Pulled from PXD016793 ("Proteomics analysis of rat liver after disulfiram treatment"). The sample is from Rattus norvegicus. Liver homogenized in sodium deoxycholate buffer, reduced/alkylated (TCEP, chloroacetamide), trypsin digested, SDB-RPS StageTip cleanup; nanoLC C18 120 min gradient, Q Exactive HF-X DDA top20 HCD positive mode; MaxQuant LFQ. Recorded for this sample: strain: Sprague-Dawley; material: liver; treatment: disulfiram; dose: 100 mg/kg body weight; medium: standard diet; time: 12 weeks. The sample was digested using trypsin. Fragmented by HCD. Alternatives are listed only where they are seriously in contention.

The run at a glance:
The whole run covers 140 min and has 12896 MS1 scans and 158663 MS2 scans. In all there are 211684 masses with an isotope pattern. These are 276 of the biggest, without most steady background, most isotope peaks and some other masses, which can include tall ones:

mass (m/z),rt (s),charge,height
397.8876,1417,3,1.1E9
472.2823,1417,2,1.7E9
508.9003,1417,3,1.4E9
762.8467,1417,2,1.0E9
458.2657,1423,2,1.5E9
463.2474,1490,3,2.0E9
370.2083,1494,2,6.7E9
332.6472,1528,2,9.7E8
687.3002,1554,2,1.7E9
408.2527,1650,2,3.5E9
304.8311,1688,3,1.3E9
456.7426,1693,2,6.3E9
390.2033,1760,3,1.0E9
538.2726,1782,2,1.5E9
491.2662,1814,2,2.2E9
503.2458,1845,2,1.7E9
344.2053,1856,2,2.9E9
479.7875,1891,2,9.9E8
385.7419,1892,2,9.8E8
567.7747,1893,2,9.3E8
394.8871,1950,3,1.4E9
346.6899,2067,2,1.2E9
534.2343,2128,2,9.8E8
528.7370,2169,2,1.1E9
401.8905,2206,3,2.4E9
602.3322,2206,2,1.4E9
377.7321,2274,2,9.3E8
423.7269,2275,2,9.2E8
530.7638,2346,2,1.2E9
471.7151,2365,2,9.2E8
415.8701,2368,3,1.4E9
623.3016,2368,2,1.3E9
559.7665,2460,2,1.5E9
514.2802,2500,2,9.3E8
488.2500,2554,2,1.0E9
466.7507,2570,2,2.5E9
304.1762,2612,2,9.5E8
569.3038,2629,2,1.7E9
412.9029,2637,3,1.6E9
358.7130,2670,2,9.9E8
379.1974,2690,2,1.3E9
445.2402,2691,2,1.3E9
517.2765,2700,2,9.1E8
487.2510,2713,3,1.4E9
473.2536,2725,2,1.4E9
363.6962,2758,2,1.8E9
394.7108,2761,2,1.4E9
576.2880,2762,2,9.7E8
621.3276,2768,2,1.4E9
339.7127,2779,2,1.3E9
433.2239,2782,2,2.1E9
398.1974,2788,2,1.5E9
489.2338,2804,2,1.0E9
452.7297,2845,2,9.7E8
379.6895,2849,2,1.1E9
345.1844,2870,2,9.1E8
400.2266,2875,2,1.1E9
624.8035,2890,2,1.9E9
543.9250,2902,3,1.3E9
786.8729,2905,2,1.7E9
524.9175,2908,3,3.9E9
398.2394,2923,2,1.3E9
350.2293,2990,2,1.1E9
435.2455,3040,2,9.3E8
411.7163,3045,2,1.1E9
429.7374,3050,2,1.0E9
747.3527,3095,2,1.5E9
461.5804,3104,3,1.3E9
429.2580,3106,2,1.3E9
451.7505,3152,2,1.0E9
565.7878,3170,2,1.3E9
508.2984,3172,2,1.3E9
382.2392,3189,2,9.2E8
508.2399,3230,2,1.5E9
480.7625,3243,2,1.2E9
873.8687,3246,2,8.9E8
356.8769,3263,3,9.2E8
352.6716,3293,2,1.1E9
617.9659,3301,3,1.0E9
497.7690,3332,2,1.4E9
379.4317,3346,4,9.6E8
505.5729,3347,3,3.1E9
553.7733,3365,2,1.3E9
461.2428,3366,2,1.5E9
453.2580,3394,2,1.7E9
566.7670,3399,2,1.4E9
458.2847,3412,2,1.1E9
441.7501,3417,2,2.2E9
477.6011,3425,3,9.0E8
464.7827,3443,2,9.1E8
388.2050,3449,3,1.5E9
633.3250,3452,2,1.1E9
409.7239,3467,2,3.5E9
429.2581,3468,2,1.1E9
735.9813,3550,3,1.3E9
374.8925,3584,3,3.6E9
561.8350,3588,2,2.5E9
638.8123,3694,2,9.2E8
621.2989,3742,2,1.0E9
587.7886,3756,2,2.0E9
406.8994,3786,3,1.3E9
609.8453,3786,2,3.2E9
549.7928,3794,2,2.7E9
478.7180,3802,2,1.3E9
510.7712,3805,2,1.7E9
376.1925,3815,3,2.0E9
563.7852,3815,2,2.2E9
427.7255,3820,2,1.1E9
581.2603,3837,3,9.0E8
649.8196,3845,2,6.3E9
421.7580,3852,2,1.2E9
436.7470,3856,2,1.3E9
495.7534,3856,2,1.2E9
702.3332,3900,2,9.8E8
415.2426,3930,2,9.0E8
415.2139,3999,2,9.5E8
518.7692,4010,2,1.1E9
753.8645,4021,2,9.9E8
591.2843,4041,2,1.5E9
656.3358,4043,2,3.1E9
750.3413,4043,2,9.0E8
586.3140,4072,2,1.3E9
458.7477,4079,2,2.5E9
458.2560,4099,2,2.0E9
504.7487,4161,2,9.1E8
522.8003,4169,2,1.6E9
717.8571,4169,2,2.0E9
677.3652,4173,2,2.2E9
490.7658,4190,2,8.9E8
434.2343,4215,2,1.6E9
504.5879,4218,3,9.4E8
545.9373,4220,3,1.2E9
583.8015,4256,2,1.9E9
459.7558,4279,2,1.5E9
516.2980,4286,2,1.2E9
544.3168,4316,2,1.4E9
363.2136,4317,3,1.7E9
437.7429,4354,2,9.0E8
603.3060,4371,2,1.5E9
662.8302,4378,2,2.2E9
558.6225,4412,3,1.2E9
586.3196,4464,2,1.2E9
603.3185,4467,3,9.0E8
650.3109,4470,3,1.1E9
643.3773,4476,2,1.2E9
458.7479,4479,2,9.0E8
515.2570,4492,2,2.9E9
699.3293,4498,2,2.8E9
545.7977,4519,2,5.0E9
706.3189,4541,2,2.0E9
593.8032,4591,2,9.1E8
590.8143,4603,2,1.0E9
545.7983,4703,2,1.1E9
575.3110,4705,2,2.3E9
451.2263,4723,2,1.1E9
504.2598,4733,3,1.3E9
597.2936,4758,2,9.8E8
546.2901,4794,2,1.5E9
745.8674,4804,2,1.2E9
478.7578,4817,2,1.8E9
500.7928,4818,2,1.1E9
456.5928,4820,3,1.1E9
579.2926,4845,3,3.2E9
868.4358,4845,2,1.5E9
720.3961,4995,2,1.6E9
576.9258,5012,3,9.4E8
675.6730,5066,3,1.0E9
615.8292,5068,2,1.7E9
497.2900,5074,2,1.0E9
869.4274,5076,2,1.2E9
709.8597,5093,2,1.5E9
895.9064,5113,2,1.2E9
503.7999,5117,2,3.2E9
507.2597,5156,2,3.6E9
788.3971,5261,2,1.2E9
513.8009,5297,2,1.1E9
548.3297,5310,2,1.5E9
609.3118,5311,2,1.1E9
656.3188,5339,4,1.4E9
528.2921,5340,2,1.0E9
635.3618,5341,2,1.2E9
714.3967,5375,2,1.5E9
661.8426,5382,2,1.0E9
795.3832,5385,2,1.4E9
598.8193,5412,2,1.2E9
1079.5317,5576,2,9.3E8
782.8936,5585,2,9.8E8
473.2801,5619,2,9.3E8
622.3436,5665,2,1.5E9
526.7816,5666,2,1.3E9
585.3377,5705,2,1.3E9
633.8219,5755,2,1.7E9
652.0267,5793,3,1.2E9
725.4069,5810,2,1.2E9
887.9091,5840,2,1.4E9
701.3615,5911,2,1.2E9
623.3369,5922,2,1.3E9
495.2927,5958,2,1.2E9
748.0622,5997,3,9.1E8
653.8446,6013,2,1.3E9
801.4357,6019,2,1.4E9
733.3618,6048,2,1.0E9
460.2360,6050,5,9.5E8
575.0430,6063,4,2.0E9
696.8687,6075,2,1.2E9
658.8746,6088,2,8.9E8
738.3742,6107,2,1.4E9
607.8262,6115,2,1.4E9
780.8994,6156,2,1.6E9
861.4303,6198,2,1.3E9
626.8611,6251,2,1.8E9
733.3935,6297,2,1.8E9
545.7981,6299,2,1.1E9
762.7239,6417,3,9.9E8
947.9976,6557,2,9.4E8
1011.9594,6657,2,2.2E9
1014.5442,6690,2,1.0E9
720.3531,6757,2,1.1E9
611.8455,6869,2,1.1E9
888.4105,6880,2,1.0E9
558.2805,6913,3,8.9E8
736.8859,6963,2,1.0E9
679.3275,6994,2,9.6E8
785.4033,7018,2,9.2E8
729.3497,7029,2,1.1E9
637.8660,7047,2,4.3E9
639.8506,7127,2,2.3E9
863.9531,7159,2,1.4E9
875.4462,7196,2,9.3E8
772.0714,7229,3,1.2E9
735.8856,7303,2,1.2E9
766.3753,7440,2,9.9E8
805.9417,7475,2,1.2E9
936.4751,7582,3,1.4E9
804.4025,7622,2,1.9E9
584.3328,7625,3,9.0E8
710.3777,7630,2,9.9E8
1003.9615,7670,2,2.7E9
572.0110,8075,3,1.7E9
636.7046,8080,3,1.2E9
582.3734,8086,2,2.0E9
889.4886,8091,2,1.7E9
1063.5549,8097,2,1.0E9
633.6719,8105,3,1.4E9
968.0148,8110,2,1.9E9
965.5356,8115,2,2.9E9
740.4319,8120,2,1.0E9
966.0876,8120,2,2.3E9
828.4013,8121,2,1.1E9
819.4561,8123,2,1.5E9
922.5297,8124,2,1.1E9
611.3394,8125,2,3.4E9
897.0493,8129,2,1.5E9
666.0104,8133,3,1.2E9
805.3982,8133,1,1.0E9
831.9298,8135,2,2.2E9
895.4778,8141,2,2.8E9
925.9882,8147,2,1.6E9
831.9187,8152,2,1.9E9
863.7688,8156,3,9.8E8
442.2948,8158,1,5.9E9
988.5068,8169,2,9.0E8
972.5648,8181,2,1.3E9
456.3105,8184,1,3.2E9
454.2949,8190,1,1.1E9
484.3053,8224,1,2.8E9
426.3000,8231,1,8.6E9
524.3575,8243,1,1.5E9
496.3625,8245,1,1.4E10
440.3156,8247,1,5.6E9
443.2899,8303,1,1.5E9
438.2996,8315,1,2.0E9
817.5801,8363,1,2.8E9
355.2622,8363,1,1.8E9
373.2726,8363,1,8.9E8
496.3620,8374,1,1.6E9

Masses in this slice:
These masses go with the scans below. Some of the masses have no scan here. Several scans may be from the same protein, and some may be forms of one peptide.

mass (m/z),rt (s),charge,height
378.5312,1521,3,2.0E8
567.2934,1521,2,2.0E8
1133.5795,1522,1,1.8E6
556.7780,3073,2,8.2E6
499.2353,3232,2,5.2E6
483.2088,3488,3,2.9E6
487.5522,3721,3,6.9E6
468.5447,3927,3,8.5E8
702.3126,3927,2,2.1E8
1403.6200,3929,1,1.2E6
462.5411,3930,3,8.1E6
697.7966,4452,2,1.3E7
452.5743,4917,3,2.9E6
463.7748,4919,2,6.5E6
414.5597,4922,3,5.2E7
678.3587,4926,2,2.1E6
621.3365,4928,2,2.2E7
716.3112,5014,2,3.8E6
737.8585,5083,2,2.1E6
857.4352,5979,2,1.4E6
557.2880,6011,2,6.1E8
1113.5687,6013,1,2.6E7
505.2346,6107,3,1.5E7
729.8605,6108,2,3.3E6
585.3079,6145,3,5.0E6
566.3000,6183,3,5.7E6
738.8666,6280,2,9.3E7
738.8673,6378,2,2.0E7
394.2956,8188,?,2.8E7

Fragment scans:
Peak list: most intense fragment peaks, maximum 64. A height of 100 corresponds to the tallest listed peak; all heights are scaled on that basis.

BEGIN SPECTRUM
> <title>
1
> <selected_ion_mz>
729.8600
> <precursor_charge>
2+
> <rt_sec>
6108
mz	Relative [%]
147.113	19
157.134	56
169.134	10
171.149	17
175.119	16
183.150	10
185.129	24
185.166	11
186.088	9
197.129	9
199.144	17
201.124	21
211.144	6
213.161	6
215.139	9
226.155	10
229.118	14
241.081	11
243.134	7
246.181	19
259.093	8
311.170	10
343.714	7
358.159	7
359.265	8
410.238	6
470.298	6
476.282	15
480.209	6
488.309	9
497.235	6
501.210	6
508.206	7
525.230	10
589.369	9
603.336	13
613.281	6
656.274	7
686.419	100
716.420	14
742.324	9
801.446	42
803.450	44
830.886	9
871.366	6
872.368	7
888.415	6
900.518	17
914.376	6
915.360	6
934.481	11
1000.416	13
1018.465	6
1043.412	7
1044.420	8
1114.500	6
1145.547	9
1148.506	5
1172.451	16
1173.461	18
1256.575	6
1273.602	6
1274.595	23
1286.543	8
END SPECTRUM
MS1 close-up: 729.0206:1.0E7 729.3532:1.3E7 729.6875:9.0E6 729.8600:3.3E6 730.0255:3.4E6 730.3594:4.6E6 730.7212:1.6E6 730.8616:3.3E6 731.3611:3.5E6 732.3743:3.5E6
Possible peptides: {"ALENN(-nh3)MSLDEIVK": "unlikely, 35%", "ALEN(-nh3)NMSLDEIVK": "unlikely, 35%"}
Same sequence; the site is what is uncertain.
Protein: Carbamoyl-phosphate synthase [ammonia], mitochondrial (Cps1, P07756), if the peptide is right
Ion assignments (top candidate):
- y1, 147.113
- a2, 157.134
- b2, 185.129
- y2, 246.181
- internal LDE, 358.159
- y3, 359.265
- y4-H2O, 470.298
- y4, 488.309
- a5, 497.235
- b5-NH3, 508.206
- b5, 525.230
- y5, 603.336
- b6, 656.274
- y6, 716.420
- y7, 803.450
- y8, 934.481
- y10, 1145.547
- y11-H2O, 1256.575
- y11, 1274.595

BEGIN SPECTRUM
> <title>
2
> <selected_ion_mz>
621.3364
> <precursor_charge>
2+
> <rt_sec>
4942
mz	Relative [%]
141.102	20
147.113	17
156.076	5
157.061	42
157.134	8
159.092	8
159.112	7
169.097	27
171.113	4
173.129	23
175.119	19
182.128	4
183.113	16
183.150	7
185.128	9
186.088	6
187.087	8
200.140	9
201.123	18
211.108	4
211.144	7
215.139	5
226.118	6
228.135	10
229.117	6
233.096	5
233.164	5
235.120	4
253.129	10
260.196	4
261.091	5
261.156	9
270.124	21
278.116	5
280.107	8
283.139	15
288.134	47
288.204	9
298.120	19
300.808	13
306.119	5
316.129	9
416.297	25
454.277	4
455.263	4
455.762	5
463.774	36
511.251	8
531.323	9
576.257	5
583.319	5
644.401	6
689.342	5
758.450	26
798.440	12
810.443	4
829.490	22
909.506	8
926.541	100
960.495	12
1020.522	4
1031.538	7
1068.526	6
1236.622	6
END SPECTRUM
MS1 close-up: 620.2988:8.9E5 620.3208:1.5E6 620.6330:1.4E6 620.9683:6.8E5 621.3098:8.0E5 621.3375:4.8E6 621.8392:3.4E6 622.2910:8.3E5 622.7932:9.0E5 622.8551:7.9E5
Possible peptides: {"EWPANLDLRK": "confident, 99%"}
Protein: Carbamoyl-phosphate synthase [ammonia], mitochondrial (Cps1, P07756)
Ion assignments:
- internal PA-CO, 141.102
- y1, 147.113
- Imm-W, 159.092
- internal PA, 169.097
- internal AN, 186.088
- internal NL-CO, 200.140
- internal LD-CO, 201.123
- internal NL, 228.135
- internal LD, 229.117
- internal PAN, 283.139
- a2, 288.134
- b2-H2O, 298.120
- b2, 316.129
- y3, 416.297
- y8-NH3++, 455.263
- y8-NH3++ M+1, 455.762
- y8++, 463.774
- internal PANLD, 511.251
- y4, 531.323
- y5, 644.401
- y6, 758.450
- y7, 829.490
- y8-NH3, 909.506
- y8, 926.541

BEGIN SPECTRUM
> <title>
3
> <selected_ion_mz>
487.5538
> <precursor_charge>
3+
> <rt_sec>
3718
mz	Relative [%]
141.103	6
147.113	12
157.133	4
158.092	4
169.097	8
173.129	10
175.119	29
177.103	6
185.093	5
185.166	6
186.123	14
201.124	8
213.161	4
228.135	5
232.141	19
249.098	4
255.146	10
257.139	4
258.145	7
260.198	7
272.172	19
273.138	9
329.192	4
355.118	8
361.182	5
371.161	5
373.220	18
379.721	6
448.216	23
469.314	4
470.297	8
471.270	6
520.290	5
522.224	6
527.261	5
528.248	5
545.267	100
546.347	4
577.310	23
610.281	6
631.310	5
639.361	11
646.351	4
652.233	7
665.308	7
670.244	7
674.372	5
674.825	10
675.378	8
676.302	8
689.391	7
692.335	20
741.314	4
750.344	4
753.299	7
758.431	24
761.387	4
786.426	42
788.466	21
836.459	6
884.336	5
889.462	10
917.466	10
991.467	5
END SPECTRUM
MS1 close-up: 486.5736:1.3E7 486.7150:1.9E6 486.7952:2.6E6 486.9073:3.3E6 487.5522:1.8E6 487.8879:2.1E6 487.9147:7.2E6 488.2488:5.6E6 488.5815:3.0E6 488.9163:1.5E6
Possible peptides: {"MC(cam)H(cam)PSVDGFTPR": "possible, 55%", "(cam)-MC(cam)HPSVDGFTPR": "unlikely, 15%"}
Same sequence; the site is what is uncertain.
Protein: Carbamoyl-phosphate synthase [ammonia], mitochondrial (Cps1, P07756), if the peptide is right
Ion assignments (top candidate):
- y1-NH3, 158.092
- y1, 175.119
- y2-NH3, 255.146
- y2, 272.172
- y3, 373.220
- y4, 520.290
- y5, 577.310
- b5-H2O, 652.233
- y11++, 665.308
- b5, 670.244
- y6, 692.335
- b7, 884.336

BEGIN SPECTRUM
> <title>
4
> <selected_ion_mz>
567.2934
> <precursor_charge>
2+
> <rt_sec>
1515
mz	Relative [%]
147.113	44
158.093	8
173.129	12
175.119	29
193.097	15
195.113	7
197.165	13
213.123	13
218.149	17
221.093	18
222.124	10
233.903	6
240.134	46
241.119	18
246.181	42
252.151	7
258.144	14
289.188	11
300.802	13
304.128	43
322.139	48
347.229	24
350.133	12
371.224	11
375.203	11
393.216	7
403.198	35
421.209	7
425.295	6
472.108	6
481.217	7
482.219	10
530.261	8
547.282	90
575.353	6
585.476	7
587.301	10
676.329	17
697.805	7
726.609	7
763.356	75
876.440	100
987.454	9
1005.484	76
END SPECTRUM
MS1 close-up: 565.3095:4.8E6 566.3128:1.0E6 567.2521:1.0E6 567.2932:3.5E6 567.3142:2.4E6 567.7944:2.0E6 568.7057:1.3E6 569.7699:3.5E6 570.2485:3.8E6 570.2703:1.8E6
Possible peptides: {"KELSEPSSTR": "confident, 99%"}
Protein: Carbamoyl-phosphate synthase [ammonia], mitochondrial (Cps1, P07756)
Ion assignments:
- y1-NH3, 158.093
- y1, 175.119
- b2-H2O, 240.134
- b2-NH3, 241.119
- b2, 258.144
- b3, 371.224
- y5-NH3, 530.261
- y5, 547.282
- b5, 587.301
- y6, 676.329
- y7, 763.356
- y8, 876.440
- y9, 1005.484

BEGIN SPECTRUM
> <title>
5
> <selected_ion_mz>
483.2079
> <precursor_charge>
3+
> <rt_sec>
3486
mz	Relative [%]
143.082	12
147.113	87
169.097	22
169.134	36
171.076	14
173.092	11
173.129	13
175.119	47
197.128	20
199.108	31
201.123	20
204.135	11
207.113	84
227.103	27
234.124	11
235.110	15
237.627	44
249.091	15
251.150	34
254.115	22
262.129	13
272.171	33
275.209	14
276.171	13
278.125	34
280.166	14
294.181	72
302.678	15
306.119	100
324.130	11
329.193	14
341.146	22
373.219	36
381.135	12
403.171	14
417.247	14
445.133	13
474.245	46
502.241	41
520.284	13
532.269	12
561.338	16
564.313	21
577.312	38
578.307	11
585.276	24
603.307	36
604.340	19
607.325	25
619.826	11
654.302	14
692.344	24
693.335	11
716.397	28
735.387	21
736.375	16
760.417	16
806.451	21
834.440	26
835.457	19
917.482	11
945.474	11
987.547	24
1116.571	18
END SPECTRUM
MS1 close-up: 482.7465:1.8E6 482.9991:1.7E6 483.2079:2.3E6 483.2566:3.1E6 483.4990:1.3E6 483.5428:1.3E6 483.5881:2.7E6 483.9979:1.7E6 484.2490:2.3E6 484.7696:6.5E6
Possible peptides: {"M(ox)C(cam)HPS(fo)VDGFTPR": "likely, 80%"}
Protein: Carbamoyl-phosphate synthase [ammonia], mitochondrial (Cps1, P07756), if the peptide is right
Ion assignments:
- y1, 175.119
- y2, 272.171
- y3, 373.219
- b3-CH4SO, 381.135
- b3, 445.133
- y9++, 502.241
- y4, 520.284
- y5, 577.312
- y6, 692.344

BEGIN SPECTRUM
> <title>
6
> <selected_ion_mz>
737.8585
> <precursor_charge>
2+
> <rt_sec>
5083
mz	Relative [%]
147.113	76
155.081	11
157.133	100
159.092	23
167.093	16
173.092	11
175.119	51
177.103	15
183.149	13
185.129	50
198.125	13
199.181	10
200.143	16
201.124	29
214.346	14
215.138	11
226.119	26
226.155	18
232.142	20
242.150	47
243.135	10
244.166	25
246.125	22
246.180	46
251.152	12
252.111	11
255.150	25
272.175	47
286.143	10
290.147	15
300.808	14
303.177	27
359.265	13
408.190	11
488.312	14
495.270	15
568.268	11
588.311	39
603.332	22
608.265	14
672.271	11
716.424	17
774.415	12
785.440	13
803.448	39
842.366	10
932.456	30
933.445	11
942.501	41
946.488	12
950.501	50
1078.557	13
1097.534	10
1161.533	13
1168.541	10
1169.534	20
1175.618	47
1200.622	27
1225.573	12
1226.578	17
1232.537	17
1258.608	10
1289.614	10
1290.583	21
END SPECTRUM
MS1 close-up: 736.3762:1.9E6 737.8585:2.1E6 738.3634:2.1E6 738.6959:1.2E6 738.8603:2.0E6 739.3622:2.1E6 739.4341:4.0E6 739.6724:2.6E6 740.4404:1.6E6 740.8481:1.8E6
Possible peptides: {"ALEN(-nh3)NM(ox)SLDEIVK": "unlikely, 35%", "ALENN(-nh3)M(ox)SLDEIVK": "unlikely, 35%"}
Same sequence; the site is what is uncertain.
Protein: Carbamoyl-phosphate synthase [ammonia], mitochondrial (Cps1, P07756), if the peptide is right
Ion assignments (top candidate):
- y1, 147.113
- a2, 157.133
- b2, 185.129
- y2, 246.180
- y3, 359.265
- y4, 488.312
- y5, 603.332
- b6-CH4SO, 608.265
- b6, 672.271
- y6, 716.424
- y7-H2O, 785.440
- y7, 803.448
- y8-NH3, 933.445
- y8, 950.501
- y10, 1161.533
- y11, 1290.583

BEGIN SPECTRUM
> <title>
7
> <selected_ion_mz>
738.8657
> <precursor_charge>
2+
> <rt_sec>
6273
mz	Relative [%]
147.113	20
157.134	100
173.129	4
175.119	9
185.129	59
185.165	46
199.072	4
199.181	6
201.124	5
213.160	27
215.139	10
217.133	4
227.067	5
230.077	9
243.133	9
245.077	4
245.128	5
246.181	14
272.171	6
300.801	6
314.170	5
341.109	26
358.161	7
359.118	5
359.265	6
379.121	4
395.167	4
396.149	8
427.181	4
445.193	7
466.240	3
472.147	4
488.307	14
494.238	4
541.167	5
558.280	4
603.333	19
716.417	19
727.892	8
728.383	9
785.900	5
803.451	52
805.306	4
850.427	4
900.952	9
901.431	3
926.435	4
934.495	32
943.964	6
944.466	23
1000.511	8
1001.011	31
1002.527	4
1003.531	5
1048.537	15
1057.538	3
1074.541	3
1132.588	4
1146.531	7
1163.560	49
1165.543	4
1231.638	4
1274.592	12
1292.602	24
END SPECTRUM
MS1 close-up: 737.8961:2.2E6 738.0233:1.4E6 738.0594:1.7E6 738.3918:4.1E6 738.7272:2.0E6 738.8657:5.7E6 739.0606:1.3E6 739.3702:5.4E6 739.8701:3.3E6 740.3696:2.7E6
Possible peptides: {"ALEN(deam)NMSLDEIVK": "confident, 98%"}
Protein: Carbamoyl-phosphate synthase [ammonia], mitochondrial (Cps1, P07756)
Ion assignments:
- y1, 147.113
- a2, 157.134
- internal SL-CO, 173.129
- b2, 185.129
- internal IV-CO, 185.165
- internal SL, 201.124
- internal IV, 213.160
- internal LE-CO, 215.139
- internal EN(deam)-H2O, 227.067
- internal N(deam)N, 230.077
- internal LE, 243.133
- internal EN(deam), 245.077
- y2, 246.181
- b3, 314.170
- internal EN(deam)N-H2O, 341.109
- internal LEN(deam), 358.161
- internal EN(deam)N, 359.118
- y3, 359.265
- internal SLDE, 445.193
- y4, 488.307
- y5, 603.333
- y6, 716.417
- y7, 803.451
- y8, 934.495
- y9, 1048.537
- y10-NH3, 1146.531
- y10, 1163.560
- y11-H2O, 1274.592
- y11, 1292.602

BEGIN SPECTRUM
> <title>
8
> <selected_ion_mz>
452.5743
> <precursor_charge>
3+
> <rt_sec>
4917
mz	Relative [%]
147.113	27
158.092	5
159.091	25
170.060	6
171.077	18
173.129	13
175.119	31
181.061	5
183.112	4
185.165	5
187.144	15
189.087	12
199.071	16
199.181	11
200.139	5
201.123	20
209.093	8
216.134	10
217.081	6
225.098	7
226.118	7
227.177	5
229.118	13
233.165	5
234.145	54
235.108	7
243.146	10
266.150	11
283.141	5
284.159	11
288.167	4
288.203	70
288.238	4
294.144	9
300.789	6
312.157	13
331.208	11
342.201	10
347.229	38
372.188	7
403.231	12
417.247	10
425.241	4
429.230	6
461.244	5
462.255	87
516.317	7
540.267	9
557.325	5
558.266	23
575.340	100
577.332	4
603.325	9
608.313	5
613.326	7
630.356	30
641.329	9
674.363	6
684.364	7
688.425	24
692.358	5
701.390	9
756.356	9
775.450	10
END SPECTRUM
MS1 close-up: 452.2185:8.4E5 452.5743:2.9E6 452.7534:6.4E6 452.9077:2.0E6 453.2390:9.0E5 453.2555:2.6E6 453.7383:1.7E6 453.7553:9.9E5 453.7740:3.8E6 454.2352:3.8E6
Possible peptides: {"NKEWPANLDLR": "confident, 99%"}
Protein: Carbamoyl-phosphate synthase [ammonia], mitochondrial (Cps1, P07756)
Ion assignments:
- y1-NH3, 158.092
- Imm-W, 159.091
- y1, 175.119
- b2-NH3, 226.118
- b2, 243.146
- internal PAN, 283.141
- y2, 288.203
- internal LDL, 342.201
- b3, 372.188
- y3, 403.231
- y4, 516.317
- b4, 558.266
- y5-NH3, 613.326
- y5, 630.356
- y6-NH3, 684.364
- y6, 701.390

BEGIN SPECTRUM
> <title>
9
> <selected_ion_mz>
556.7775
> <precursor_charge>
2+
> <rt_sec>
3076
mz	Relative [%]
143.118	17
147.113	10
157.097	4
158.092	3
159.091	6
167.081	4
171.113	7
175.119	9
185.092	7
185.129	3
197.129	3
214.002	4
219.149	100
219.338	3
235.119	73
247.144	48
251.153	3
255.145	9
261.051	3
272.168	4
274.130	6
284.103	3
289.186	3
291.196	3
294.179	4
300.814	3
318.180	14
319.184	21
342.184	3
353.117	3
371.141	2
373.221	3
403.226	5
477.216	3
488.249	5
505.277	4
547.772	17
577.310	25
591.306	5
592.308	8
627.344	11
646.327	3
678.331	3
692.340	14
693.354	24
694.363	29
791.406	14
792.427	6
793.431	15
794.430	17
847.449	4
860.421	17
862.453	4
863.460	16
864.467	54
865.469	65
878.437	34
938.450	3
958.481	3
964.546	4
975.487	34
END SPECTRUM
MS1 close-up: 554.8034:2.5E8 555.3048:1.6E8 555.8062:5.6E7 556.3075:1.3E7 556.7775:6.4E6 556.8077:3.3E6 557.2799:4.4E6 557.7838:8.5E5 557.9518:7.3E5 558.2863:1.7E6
Possible peptides: {"HPSVDGFTPR": "confident, 99%"}
Protein: Carbamoyl-phosphate synthase [ammonia], mitochondrial (Cps1, P07756)
Ion assignments:
- y1-NH3, 158.092
- y1, 175.119
- b2, 235.119
- y2-NH3, 255.145
- y2, 272.168
- y3, 373.221
- y9++, 488.249
- precursor-H2O++, 547.772
- y5, 577.310
- y6, 692.340
- y7, 791.406
- y8-H2O, 860.421
- y8, 878.437
- b9, 938.450
- y9, 975.487

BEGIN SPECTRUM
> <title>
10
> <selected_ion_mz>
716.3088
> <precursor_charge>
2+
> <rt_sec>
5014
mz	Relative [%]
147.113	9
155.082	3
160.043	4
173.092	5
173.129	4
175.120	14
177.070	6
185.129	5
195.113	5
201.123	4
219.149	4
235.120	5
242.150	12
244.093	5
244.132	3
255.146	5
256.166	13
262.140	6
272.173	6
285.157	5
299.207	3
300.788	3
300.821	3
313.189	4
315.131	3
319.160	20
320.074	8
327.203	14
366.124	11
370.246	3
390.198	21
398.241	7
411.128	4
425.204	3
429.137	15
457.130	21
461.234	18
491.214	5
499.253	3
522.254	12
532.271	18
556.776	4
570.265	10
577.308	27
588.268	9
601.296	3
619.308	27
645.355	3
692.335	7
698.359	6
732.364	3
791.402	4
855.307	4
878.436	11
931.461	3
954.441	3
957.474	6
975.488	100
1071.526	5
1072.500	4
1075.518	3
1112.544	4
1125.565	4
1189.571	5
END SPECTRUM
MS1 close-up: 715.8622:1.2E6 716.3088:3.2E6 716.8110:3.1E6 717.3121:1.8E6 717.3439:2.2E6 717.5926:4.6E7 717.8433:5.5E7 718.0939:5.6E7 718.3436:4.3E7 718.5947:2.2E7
Relative to scan 9, the neutral mass is about 319.06 Da heavier. Recurring here: that scan's y1, y2, y5, y6, y7, y8 and y9.
Possible peptides: {"(fo)-MC(cam)HPSVDGFTPR": "probable, 90%"}
Protein: Carbamoyl-phosphate synthase [ammonia], mitochondrial (Cps1, P07756)
Ion assignments:
- b1, 160.043
- y1, 175.120
- internal HP, 235.120
- y2-NH3, 255.146
- y2, 272.173
- b2, 320.074
- a3, 429.137
- b3, 457.130
- y10++, 556.776
- y5, 577.308
- y6, 692.335
- y7, 791.402
- b7, 855.307
- y8, 878.436
- y9-H2O, 957.474
- y9, 975.488
- y10, 1112.544

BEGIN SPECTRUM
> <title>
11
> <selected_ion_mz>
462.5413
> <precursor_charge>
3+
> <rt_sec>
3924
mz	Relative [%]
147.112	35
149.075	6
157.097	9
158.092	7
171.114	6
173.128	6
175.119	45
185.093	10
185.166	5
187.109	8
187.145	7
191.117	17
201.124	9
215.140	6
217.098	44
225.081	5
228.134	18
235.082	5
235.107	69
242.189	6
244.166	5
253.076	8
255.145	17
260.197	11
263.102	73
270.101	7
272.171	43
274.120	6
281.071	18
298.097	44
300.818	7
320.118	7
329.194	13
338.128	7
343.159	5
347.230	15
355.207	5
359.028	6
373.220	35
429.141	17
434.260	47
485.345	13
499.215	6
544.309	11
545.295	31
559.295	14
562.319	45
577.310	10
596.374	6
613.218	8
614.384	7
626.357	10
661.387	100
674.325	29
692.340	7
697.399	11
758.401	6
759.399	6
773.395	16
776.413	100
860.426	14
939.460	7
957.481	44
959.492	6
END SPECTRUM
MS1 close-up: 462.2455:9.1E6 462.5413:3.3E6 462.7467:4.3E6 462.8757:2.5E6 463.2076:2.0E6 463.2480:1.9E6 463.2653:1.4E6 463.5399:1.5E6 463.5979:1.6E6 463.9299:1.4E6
Compared with scan 10, this peptide measures about 46.00 Da lighter. Recurring here: scan 10's y1, y2 and y5.
Possible peptides: {"MC(cam)HPSVD(-h2o)GFTPR": "likely, 80%"}
Protein: Carbamoyl-phosphate synthase [ammonia], mitochondrial (Cps1, P07756), if the peptide is right
Ion assignments:
- y1-NH3, 158.092
- y1, 175.119
- y2-NH3, 255.145
- y2, 272.171
- y3-H2O, 355.207
- y3, 373.220
- b3, 429.141
- y5-H2O, 559.295
- y5, 577.310
- b5, 613.218
- y6, 674.325
- y7, 773.395
- y8, 860.426
- y9-H2O, 939.460
- y9, 957.481

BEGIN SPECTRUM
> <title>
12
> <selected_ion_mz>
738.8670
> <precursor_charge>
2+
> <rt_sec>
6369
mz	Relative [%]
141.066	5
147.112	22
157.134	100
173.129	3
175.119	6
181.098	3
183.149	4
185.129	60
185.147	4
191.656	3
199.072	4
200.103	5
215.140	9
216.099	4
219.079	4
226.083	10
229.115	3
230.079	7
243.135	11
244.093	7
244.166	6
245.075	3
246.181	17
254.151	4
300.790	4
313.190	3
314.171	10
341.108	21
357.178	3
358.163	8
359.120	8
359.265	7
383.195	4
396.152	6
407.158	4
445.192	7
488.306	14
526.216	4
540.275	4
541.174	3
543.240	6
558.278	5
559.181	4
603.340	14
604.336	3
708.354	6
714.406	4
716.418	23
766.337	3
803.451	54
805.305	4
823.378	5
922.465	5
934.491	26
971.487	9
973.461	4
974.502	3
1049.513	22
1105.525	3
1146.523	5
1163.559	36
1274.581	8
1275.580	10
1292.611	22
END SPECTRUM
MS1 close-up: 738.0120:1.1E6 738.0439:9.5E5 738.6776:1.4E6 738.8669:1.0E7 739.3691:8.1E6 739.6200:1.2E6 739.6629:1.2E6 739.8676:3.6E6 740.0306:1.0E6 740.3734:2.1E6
Same precursor as scan 7, but 2 min later. A modification may sit on another residue here, which would move the fragments between the two sites. Shared peaks include that scan's y3, y4, y5, y6, y7, y8, y10 and y11.
Possible peptides: {"ALENN(deam)MSLDEIVK": "confident, 98%"}
Protein: Carbamoyl-phosphate synthase [ammonia], mitochondrial (Cps1, P07756)
Ion assignments:
- y1, 147.112
- a2, 157.134
- b2, 185.129
- internal LE-CO, 215.140
- internal EN-CO, 216.099
- internal MS, 219.079
- internal EN-H2O, 226.083
- internal NN(deam), 230.079
- internal LE, 243.135
- internal EN, 244.093
- internal DE, 245.075
- y2, 246.181
- b3, 314.171
- internal ENN(deam)-H2O, 341.108
- internal LEN, 357.178
- internal LDE, 358.163
- internal ENN(deam), 359.120
- y3, 359.265
- internal SLDE, 445.192
- y4, 488.306
- b5-NH3, 526.216
- b5, 543.240
- y5, 603.340
- y6, 716.418
- y7, 803.451
- y8, 934.491
- y9, 1049.513
- y10, 1163.559
- y11-NH3, 1275.580
- y11, 1292.611

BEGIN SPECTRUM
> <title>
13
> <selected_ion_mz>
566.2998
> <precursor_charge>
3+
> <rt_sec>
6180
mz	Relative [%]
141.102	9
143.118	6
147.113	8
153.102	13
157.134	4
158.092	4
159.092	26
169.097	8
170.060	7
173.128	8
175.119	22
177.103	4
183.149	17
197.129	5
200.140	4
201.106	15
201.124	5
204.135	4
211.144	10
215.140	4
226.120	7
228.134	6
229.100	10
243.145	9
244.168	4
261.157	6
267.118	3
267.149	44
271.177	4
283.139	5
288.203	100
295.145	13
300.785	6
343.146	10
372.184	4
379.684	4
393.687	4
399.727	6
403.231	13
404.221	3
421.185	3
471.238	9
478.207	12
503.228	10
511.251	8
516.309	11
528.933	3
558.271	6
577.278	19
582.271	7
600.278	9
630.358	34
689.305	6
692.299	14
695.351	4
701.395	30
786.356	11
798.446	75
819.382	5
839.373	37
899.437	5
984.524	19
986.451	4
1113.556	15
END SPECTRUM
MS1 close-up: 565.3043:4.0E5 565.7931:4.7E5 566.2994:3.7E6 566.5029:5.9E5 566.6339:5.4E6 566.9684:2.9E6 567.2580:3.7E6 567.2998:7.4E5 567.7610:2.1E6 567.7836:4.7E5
Against scan 8, this peptide measures about 341.18 Da heavier. Recurring here: that scan's y1, y2, y3, y4, y5 and y6. Shifted by that mass: that scan's b4 to 899.437 (b7 here).
Possible peptides: {"LPMNKEWPANLDLR": "confident, 99%"}
Protein: Carbamoyl-phosphate synthase [ammonia], mitochondrial (Cps1, P07756)
Ion assignments:
- internal PA-CO, 141.102
- y1-NH3, 158.092
- Imm-W, 159.092
- internal PA, 169.097
- y1, 175.119
- a2, 183.149
- internal NL-CO, 200.140
- internal PM-CO, 201.106
- b2, 211.144
- internal NL, 228.134
- internal PM, 229.100
- internal NK, 243.145
- y2-NH3, 271.177
- internal PAN, 283.139
- y2, 288.203
- internal PMN, 343.146
- y7++, 399.727
- y3, 403.231
- internal PMNK, 471.238
- internal MNKE, 503.228
- internal PANLD, 511.251
- y4, 516.309
- internal NKEW, 558.271
- internal PMNKE, 600.278
- y5, 630.358
- b6-H2O, 695.351
- y6, 701.395
- internal PMNKEW, 786.356
- y7, 798.446
- b7, 899.437
- y8, 984.524
Likely co-fragmented peptide: FFFDVGC(cam)NK [z=2] - y1 147.113, y2 261.157, b2 295.145, y3 421.185, y4 478.207, y5 577.278, y6 692.299, y7 839.373

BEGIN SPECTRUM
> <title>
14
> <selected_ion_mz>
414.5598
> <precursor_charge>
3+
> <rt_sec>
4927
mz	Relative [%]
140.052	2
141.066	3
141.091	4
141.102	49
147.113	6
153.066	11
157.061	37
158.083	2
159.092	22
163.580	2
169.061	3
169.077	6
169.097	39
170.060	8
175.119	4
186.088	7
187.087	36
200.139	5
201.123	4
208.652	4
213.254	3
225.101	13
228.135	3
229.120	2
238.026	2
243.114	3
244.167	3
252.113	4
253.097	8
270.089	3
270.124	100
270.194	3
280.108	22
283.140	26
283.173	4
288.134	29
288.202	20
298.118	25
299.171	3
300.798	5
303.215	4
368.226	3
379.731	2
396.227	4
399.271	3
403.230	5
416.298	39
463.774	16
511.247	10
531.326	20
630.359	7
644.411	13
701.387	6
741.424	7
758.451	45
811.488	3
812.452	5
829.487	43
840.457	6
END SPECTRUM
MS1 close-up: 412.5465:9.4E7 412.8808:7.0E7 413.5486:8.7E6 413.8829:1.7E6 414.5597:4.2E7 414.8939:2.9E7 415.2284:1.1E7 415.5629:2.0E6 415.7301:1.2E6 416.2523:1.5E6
The same neutral mass as scan 2, in a different charge state and at about the same time. Recurring here: that scan's y1, y3, y4, y5, y6, y7 and y8++.
Possible peptides: {"EWPANLDLRK": "confident, 99%"}
Protein: Carbamoyl-phosphate synthase [ammonia], mitochondrial (Cps1, P07756)
Ion assignments:
- y1, 147.113
- Imm-W, 159.092
- y3-NH3++, 200.139
- y3++, 208.652
- internal PAN, 283.140
- a2, 288.134
- b2-H2O, 298.118
- internal ANL, 299.171
- y2, 303.215
- y6++, 379.731
- internal PANL, 396.227
- y3-NH3, 399.271
- y3, 416.298
- y8++, 463.774
- internal PANLD, 511.247
- y4, 531.326
- y5, 644.411
- y6-NH3, 741.424
- y6, 758.451
- y7, 829.487

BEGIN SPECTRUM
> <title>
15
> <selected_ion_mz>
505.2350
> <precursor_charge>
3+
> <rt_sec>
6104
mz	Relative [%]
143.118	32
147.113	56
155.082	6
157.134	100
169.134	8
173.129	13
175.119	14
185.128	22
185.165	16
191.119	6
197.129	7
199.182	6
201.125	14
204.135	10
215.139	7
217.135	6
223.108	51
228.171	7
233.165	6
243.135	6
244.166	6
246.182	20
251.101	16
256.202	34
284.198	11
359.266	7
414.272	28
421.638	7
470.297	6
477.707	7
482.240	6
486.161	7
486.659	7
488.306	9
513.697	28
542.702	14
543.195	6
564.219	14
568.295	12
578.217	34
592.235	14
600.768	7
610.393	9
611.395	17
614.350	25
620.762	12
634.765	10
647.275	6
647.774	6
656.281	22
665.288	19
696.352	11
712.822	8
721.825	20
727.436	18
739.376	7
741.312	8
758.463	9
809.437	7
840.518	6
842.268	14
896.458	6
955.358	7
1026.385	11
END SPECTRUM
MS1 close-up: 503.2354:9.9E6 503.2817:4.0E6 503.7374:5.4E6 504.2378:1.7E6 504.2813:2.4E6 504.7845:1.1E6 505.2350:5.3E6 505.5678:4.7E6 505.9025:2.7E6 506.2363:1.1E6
Against scan 12, the neutral mass is about 36.96 Da heavier. Shared peaks include scan 12's b2, y1, y2, y3 and y4.
Possible peptides: {"ALENNMSLDEIVK, carrying a calcium ion in place of two protons (+37.947 Da) at an undetermined site": "probable, 90%"}
Protein: Carbamoyl-phosphate synthase [ammonia], mitochondrial (Cps1, P07756)
Ion assignments:
- y1, 147.113
- a2, 157.134
- b2, 185.128
- y2-H2O, 228.171
- y2, 246.182
- y3, 359.266
- y4-H2O, 470.297
- y4, 488.306
- y11-H2O++, 656.281
- y11++, 665.288
- y12-H2O++, 712.822
- y12++, 721.825
- b9, 1026.385

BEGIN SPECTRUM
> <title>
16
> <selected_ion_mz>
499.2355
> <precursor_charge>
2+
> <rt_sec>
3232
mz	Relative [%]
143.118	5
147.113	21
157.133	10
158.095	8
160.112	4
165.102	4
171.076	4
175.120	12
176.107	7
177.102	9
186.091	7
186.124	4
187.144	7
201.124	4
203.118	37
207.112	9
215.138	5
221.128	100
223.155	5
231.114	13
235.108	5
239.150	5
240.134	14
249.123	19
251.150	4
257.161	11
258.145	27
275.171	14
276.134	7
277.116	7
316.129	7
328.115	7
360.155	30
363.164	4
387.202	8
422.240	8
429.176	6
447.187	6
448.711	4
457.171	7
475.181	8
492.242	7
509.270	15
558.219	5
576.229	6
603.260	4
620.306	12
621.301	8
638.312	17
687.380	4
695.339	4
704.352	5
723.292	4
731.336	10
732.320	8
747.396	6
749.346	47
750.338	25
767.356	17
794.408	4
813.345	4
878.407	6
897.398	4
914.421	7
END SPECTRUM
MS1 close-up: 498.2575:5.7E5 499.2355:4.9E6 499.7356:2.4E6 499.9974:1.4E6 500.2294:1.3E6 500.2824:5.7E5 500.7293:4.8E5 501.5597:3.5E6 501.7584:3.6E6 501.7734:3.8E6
Possible peptides: {"TFE(-h2o)ESFQK": "probable, 85%"}
Protein: Carbamoyl-phosphate synthase [ammonia], mitochondrial (Cps1, P07756)
Ion assignments:
- y1, 147.113
- internal SF-CO, 207.112
- a2, 221.128
- b2-H2O, 231.114
- internal SF, 235.108
- b2, 249.123
- y2-H2O, 257.161
- y2-NH3, 258.145
- y2, 275.171
- internal FQ, 276.134
- internal E(-h2o)ES, 328.115
- b3, 360.155
- internal SFQ, 363.164
- y3, 422.240
- y7++, 448.711
- internal FE(-h2o)ES, 475.181
- y4-NH3, 492.242
- y4, 509.270
- b5-H2O, 558.219
- b5, 576.229
- y5-H2O, 620.306
- y5, 638.312
- b6, 723.292
- y6-H2O, 731.336
- y6-NH3, 732.320
- y6, 749.346
- y7-H2O, 878.407

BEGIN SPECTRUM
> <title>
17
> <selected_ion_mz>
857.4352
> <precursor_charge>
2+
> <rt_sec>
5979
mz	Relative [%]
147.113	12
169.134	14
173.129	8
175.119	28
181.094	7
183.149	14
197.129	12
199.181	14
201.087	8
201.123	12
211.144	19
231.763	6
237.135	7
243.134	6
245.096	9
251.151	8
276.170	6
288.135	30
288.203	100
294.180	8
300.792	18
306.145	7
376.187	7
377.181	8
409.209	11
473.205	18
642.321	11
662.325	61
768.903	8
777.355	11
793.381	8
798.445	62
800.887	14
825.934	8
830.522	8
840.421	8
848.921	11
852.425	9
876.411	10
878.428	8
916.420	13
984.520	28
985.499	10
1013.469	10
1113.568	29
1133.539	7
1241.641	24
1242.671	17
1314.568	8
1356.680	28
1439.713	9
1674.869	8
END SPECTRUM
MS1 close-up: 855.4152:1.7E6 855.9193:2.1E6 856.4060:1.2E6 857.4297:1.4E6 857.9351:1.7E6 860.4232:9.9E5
Against scan 13, this peptide measures about 16.98 Da heavier. The peaks in common include that scan's b2, y1, y2, y7 and y8. Moved by the same mass: scan 13's b7 to 916.420.
Possible peptides: {"LPM(ox)N(deam)KEWPANLDLR": "confident, 99%"}
Protein: Carbamoyl-phosphate synthase [ammonia], mitochondrial (Cps1, P07756)
Ion assignments:
- y1, 175.119
- a2, 183.149
- b2, 211.144
- internal PM(ox), 245.096
- y2, 288.203
- b3-CH4SO, 294.180
- b4-CH4SO, 409.209
- b4, 473.205
- y7, 798.445
- y13++, 800.887
- precursor-NH3++, 848.921
- b7-CH4SO, 852.425
- b7, 916.420
- y8, 984.520
- b8, 1013.469
- y9, 1113.568
- y10, 1241.641
- y11, 1356.680

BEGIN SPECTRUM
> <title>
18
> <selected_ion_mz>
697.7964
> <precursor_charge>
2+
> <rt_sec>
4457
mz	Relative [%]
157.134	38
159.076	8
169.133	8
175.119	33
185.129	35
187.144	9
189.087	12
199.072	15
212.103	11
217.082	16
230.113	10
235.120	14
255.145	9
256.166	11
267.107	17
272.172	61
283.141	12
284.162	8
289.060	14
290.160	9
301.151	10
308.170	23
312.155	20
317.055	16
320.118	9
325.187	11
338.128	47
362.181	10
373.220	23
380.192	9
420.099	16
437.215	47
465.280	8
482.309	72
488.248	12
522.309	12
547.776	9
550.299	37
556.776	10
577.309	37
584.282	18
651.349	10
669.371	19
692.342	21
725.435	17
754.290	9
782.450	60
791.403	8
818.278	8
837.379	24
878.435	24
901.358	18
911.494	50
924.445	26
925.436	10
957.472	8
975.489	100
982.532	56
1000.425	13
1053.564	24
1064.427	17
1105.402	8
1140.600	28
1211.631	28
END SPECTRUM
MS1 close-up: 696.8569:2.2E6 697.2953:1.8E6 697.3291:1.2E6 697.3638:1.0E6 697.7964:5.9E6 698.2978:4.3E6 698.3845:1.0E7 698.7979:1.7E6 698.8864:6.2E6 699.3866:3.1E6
Compared with scan 10, the neutral mass is about 37.02 Da lighter. Recurring here: scan 10's y1, y2, y5, y6, y7, y8, y9 and y10++. Shifted by that mass: that scan's b3 to 420.099, b7 to 818.278.
Possible peptides: {"MC(triox)HPSVDGFTPR": "probable, 90%"}
Protein: Carbamoyl-phosphate synthase [ammonia], mitochondrial (Cps1, P07756)
Ion assignments:
- y1, 175.119
- y2-NH3, 255.145
- y2, 272.172
- internal PSV, 284.162
- y3, 373.220
- b3, 420.099
- y9++, 488.248
- y10-H2O++, 547.776
- y10++, 556.776
- y5, 577.309
- y6, 692.342
- y7, 791.403
- b7, 818.278
- y8, 878.435
- y9-H2O, 957.472
- y9, 975.489
- b10-H2O, 1105.402

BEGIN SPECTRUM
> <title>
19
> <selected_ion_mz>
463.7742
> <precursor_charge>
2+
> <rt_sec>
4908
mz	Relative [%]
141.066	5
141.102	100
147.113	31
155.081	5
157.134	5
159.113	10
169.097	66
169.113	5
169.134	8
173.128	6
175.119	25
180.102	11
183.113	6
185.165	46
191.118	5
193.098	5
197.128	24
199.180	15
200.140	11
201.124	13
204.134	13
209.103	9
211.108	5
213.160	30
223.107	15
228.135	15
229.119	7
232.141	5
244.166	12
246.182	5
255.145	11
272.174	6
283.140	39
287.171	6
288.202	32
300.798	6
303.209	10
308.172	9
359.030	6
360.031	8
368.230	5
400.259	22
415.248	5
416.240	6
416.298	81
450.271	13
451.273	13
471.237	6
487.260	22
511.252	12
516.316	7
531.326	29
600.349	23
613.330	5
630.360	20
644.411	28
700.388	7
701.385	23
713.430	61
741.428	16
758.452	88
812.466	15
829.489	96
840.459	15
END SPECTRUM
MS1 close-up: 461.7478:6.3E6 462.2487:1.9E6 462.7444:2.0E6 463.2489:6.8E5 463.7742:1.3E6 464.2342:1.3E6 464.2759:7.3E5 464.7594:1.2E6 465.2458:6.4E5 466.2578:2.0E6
Against scan 14, this peptide measures about 315.12 Da lighter. Shared peaks include that scan's y1, y3, y4, y5, y6 and y7.
Possible peptides: {"PANLDLRK": "confident, 99%"}
Protein: Carbamoyl-phosphate synthase [ammonia], mitochondrial (Cps1, P07756)
Ion assignments:
- a2, 141.102
- y1, 147.113
- b2, 169.097
- internal NL-CO, 200.140
- internal LD-CO, 201.124
- internal NL, 228.135
- internal LD, 229.119
- a3, 255.145
- b3, 283.140
- y7++, 415.248
- y3, 416.298
- b5, 511.252
- y4, 531.326
- y5, 644.411
- y6-NH3, 741.428
- y6, 758.452
- y7-NH3, 812.466
- y7, 829.489

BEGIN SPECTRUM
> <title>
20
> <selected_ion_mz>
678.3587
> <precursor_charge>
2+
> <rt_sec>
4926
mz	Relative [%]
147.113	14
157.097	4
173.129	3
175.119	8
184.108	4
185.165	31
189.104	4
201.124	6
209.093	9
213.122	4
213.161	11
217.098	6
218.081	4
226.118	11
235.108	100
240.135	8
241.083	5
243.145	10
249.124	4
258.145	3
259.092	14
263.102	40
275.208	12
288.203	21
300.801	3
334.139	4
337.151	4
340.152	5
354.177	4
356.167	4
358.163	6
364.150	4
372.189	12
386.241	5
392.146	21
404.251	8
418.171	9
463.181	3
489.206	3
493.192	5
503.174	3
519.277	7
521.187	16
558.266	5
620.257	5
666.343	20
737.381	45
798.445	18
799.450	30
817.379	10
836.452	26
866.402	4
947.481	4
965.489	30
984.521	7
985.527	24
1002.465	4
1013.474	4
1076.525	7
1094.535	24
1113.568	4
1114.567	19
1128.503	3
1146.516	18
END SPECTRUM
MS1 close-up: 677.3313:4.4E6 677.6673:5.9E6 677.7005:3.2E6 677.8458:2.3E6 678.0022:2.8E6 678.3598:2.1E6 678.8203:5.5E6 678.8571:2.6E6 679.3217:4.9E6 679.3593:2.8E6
The same neutral mass as scan 8, in a different charge state and at about the same time. Recurring here: that scan's b2, b3, b4, y1 and y2.
Possible peptides: {"NKEWPANLDLR": "likely, 75%"}
Protein: Carbamoyl-phosphate synthase [ammonia], mitochondrial (Cps1, P07756), if the peptide is right
Ion assignments:
- y1, 175.119
- b2-NH3, 226.118
- b2, 243.145
- y2, 288.203
- b3-H2O, 354.177
- b3, 372.189
- b4, 558.266
- y7, 798.445
- y8, 984.521
- y9, 1113.568

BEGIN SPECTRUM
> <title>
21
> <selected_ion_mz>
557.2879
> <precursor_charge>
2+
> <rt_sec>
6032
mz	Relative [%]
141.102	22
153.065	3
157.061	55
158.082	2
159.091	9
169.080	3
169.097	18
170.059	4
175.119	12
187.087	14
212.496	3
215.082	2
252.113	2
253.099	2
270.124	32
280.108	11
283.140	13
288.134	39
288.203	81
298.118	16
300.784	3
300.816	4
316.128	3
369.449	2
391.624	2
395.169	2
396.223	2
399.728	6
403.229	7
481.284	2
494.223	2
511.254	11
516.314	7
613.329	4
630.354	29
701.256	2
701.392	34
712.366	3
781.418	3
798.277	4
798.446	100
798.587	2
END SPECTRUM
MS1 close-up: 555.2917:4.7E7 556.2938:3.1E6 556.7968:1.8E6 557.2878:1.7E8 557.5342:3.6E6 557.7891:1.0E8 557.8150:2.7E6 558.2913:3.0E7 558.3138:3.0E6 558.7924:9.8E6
Relative to scan 14, this peptide measures about 128.10 Da lighter. Shifted by that mass: that scan's y2 to 175.119 (y1 here), y3 to 288.203 (y2 here), y4 to 403.229 (y3 here), y5 to 516.314 (y4 here), y6 to 630.354 (y5 here).
Possible peptides: {"EWPANLDLR": "confident, 99%"}
Protein: Carbamoyl-phosphate synthase [ammonia], mitochondrial (Cps1, P07756)
Ion assignments:
- internal PA-CO, 141.102
- Imm-W, 159.091
- internal PA, 169.097
- y1, 175.119
- internal PAN, 283.140
- a2, 288.134
- y2, 288.203
- b2-H2O, 298.118
- b2, 316.128
- b3-H2O, 395.169
- internal PANL, 396.223
- y7++, 399.728
- y3, 403.229
- internal PANLD, 511.254
- y4, 516.314
- y5-NH3, 613.329
- y5, 630.354
- y6, 701.392
- y7-NH3, 781.418
- y7, 798.446

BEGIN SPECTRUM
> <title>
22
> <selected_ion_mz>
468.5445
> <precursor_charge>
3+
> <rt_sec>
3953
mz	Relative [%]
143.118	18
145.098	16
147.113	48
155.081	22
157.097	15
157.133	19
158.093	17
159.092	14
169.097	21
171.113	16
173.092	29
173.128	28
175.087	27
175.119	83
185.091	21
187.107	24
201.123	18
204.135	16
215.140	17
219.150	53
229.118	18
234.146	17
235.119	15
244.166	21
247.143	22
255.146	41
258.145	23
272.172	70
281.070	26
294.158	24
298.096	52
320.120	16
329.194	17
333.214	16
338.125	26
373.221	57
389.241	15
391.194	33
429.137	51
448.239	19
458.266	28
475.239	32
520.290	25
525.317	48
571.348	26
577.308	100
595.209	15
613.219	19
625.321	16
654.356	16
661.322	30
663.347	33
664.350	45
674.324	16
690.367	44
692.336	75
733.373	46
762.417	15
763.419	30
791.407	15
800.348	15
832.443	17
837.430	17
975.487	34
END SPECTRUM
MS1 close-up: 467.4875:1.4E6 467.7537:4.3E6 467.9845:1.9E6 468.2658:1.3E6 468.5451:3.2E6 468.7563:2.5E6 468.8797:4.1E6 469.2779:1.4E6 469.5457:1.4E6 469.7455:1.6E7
Compared with scan 18, the neutral mass is about 9.03 Da heavier. The peaks in common include scan 18's y1, y2, y3, y5, y6, y7 and y9. Shifted by that mass: that scan's b3 to 429.137.
Possible peptides: {"MC(cam)HPSVDGFTPR": "confident, 99%"}
Protein: Carbamoyl-phosphate synthase [ammonia], mitochondrial (Cps1, P07756)
Ion assignments:
- y1-NH3, 158.093
- y1, 175.119
- y2-NH3, 255.146
- y2, 272.172
- y3, 373.221
- b3, 429.137
- y4, 520.290
- y5, 577.308
- b5-H2O, 595.209
- b5, 613.219
- y6-H2O, 674.324
- y6, 692.336
- y7, 791.407
- y9, 975.487
Likely co-fragmented peptide: TKDLIVDQTIEK [z=3] - y1 147.113, y3 389.241, b5 571.348, y6 733.373, y7 832.443

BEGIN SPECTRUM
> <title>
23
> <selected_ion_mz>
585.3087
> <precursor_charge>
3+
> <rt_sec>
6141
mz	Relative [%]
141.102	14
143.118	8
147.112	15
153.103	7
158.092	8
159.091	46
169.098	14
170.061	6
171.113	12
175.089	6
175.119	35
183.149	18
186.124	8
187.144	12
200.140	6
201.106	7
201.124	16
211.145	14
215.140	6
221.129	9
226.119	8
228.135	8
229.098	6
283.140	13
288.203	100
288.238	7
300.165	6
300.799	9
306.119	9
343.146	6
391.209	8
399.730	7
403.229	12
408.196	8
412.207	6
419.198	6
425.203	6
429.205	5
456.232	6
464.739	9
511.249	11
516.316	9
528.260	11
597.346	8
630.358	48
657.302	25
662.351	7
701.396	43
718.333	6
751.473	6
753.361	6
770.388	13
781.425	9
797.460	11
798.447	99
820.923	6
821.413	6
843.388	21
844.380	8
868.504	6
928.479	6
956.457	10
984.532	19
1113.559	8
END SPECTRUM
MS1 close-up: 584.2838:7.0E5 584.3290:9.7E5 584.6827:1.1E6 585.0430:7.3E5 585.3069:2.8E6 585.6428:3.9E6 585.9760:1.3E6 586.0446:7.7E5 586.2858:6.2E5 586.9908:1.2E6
Compared with scan 13, the neutral mass is about 57.03 Da heavier. Recurring here: scan 13's y2, y3, y4, y5, y6, y7, y7++ and y8. Shifted by that mass: scan 13's b7 to 956.457.
Possible peptides: {"LPMNK(cam)EWPANLDLR": "likely, 65%"}
Protein: Carbamoyl-phosphate synthase [ammonia], mitochondrial (Cps1, P07756), if the peptide is right
Ion assignments:
- internal PA-CO, 141.102
- y1-NH3, 158.092
- Imm-W, 159.091
- internal PA, 169.098
- y1, 175.119
- a2, 183.149
- internal NL-CO, 200.140
- b2, 211.145
- internal NL, 228.135
- internal PAN, 283.140
- y2, 288.203
- internal NK(cam), 300.165
- internal PMN, 343.146
- y7-NH3++, 391.209
- y7++, 399.730
- y3, 403.229
- b4, 456.232
- internal PANLD, 511.249
- y4, 516.316
- internal PMNK(cam), 528.260
- y5, 630.358
- internal PMNK(cam)E, 657.302
- y6, 701.396
- b6-NH3, 753.361
- b6, 770.388
- y7-NH3, 781.425
- y7, 798.447
- y13++, 820.923
- internal PMNK(cam)EW, 843.388
- a7, 928.479
- b7, 956.457
- y8, 984.532
- y9, 1113.559

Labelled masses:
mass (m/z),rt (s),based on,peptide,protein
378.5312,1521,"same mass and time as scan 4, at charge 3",KELSEPSSTR,Cps1
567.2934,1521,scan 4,KELSEPSSTR,Cps1
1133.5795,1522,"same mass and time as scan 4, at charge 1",KELSEPSSTR,Cps1
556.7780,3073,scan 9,HPSVDGFTPR,Cps1
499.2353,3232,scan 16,TFE(-h2o)ESFQK,Cps1
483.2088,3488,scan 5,M(ox)C(cam)HPS(fo)VDGFTPR (uncertain),"Cps1, if the peptide is right"
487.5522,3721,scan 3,MC(cam)H(cam)PSVDGFTPR (uncertain),"Cps1, if the peptide is right"
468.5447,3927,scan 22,MC(cam)HPSVDGFTPR,Cps1
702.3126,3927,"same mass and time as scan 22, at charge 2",MC(cam)HPSVDGFTPR,Cps1
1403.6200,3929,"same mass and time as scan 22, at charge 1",MC(cam)HPSVDGFTPR,Cps1
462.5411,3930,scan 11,MC(cam)HPSVD(-h2o)GFTPR (uncertain),"Cps1, if the peptide is right"
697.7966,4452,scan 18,MC(triox)HPSVDGFTPR,Cps1
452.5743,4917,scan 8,NKEWPANLDLR,Cps1
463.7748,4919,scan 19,PANLDLRK,Cps1
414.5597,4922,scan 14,EWPANLDLRK,Cps1
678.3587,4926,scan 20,NKEWPANLDLR (uncertain),"Cps1, if the peptide is right"
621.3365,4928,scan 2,EWPANLDLRK,Cps1
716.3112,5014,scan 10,(fo)-MC(cam)HPSVDGFTPR,Cps1
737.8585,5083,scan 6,ALEN(-nh3)NM(ox)SLDEIVK (only a guess),"Cps1, if the peptide is right"
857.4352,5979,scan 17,LPM(ox)N(deam)KEWPANLDLR,Cps1
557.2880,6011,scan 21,EWPANLDLR,Cps1
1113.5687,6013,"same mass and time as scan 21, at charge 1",EWPANLDLR,Cps1
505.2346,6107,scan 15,ALENNMSLDEIVK + a calcium ion in place of two protons (+37.947 Da) (site open),Cps1
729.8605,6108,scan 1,ALENN(-nh3)MSLDEIVK (only a guess),"Cps1, if the peptide is right"
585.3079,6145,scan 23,LPMNK(cam)EWPANLDLR (uncertain),"Cps1, if the peptide is right"
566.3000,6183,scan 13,LPMNKEWPANLDLR,Cps1
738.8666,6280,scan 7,ALEN(deam)NMSLDEIVK,Cps1
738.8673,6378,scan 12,ALENN(deam)MSLDEIVK,Cps1
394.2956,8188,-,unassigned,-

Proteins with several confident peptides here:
- Scans 2, 4, 7, 8, 9, 10, 12, 13, 14, 15, 16, 17, 18, 19, 21 and 22: 10 peptides of Carbamoyl-phosphate synthase [ammonia], mitochondrial (Cps1, P07756). These scans cover residues 804-811, 815-850 and 857-869 of its 1500 residues. Scans 1, 3, 5, 6, 11, 20 and 23 may belong here too.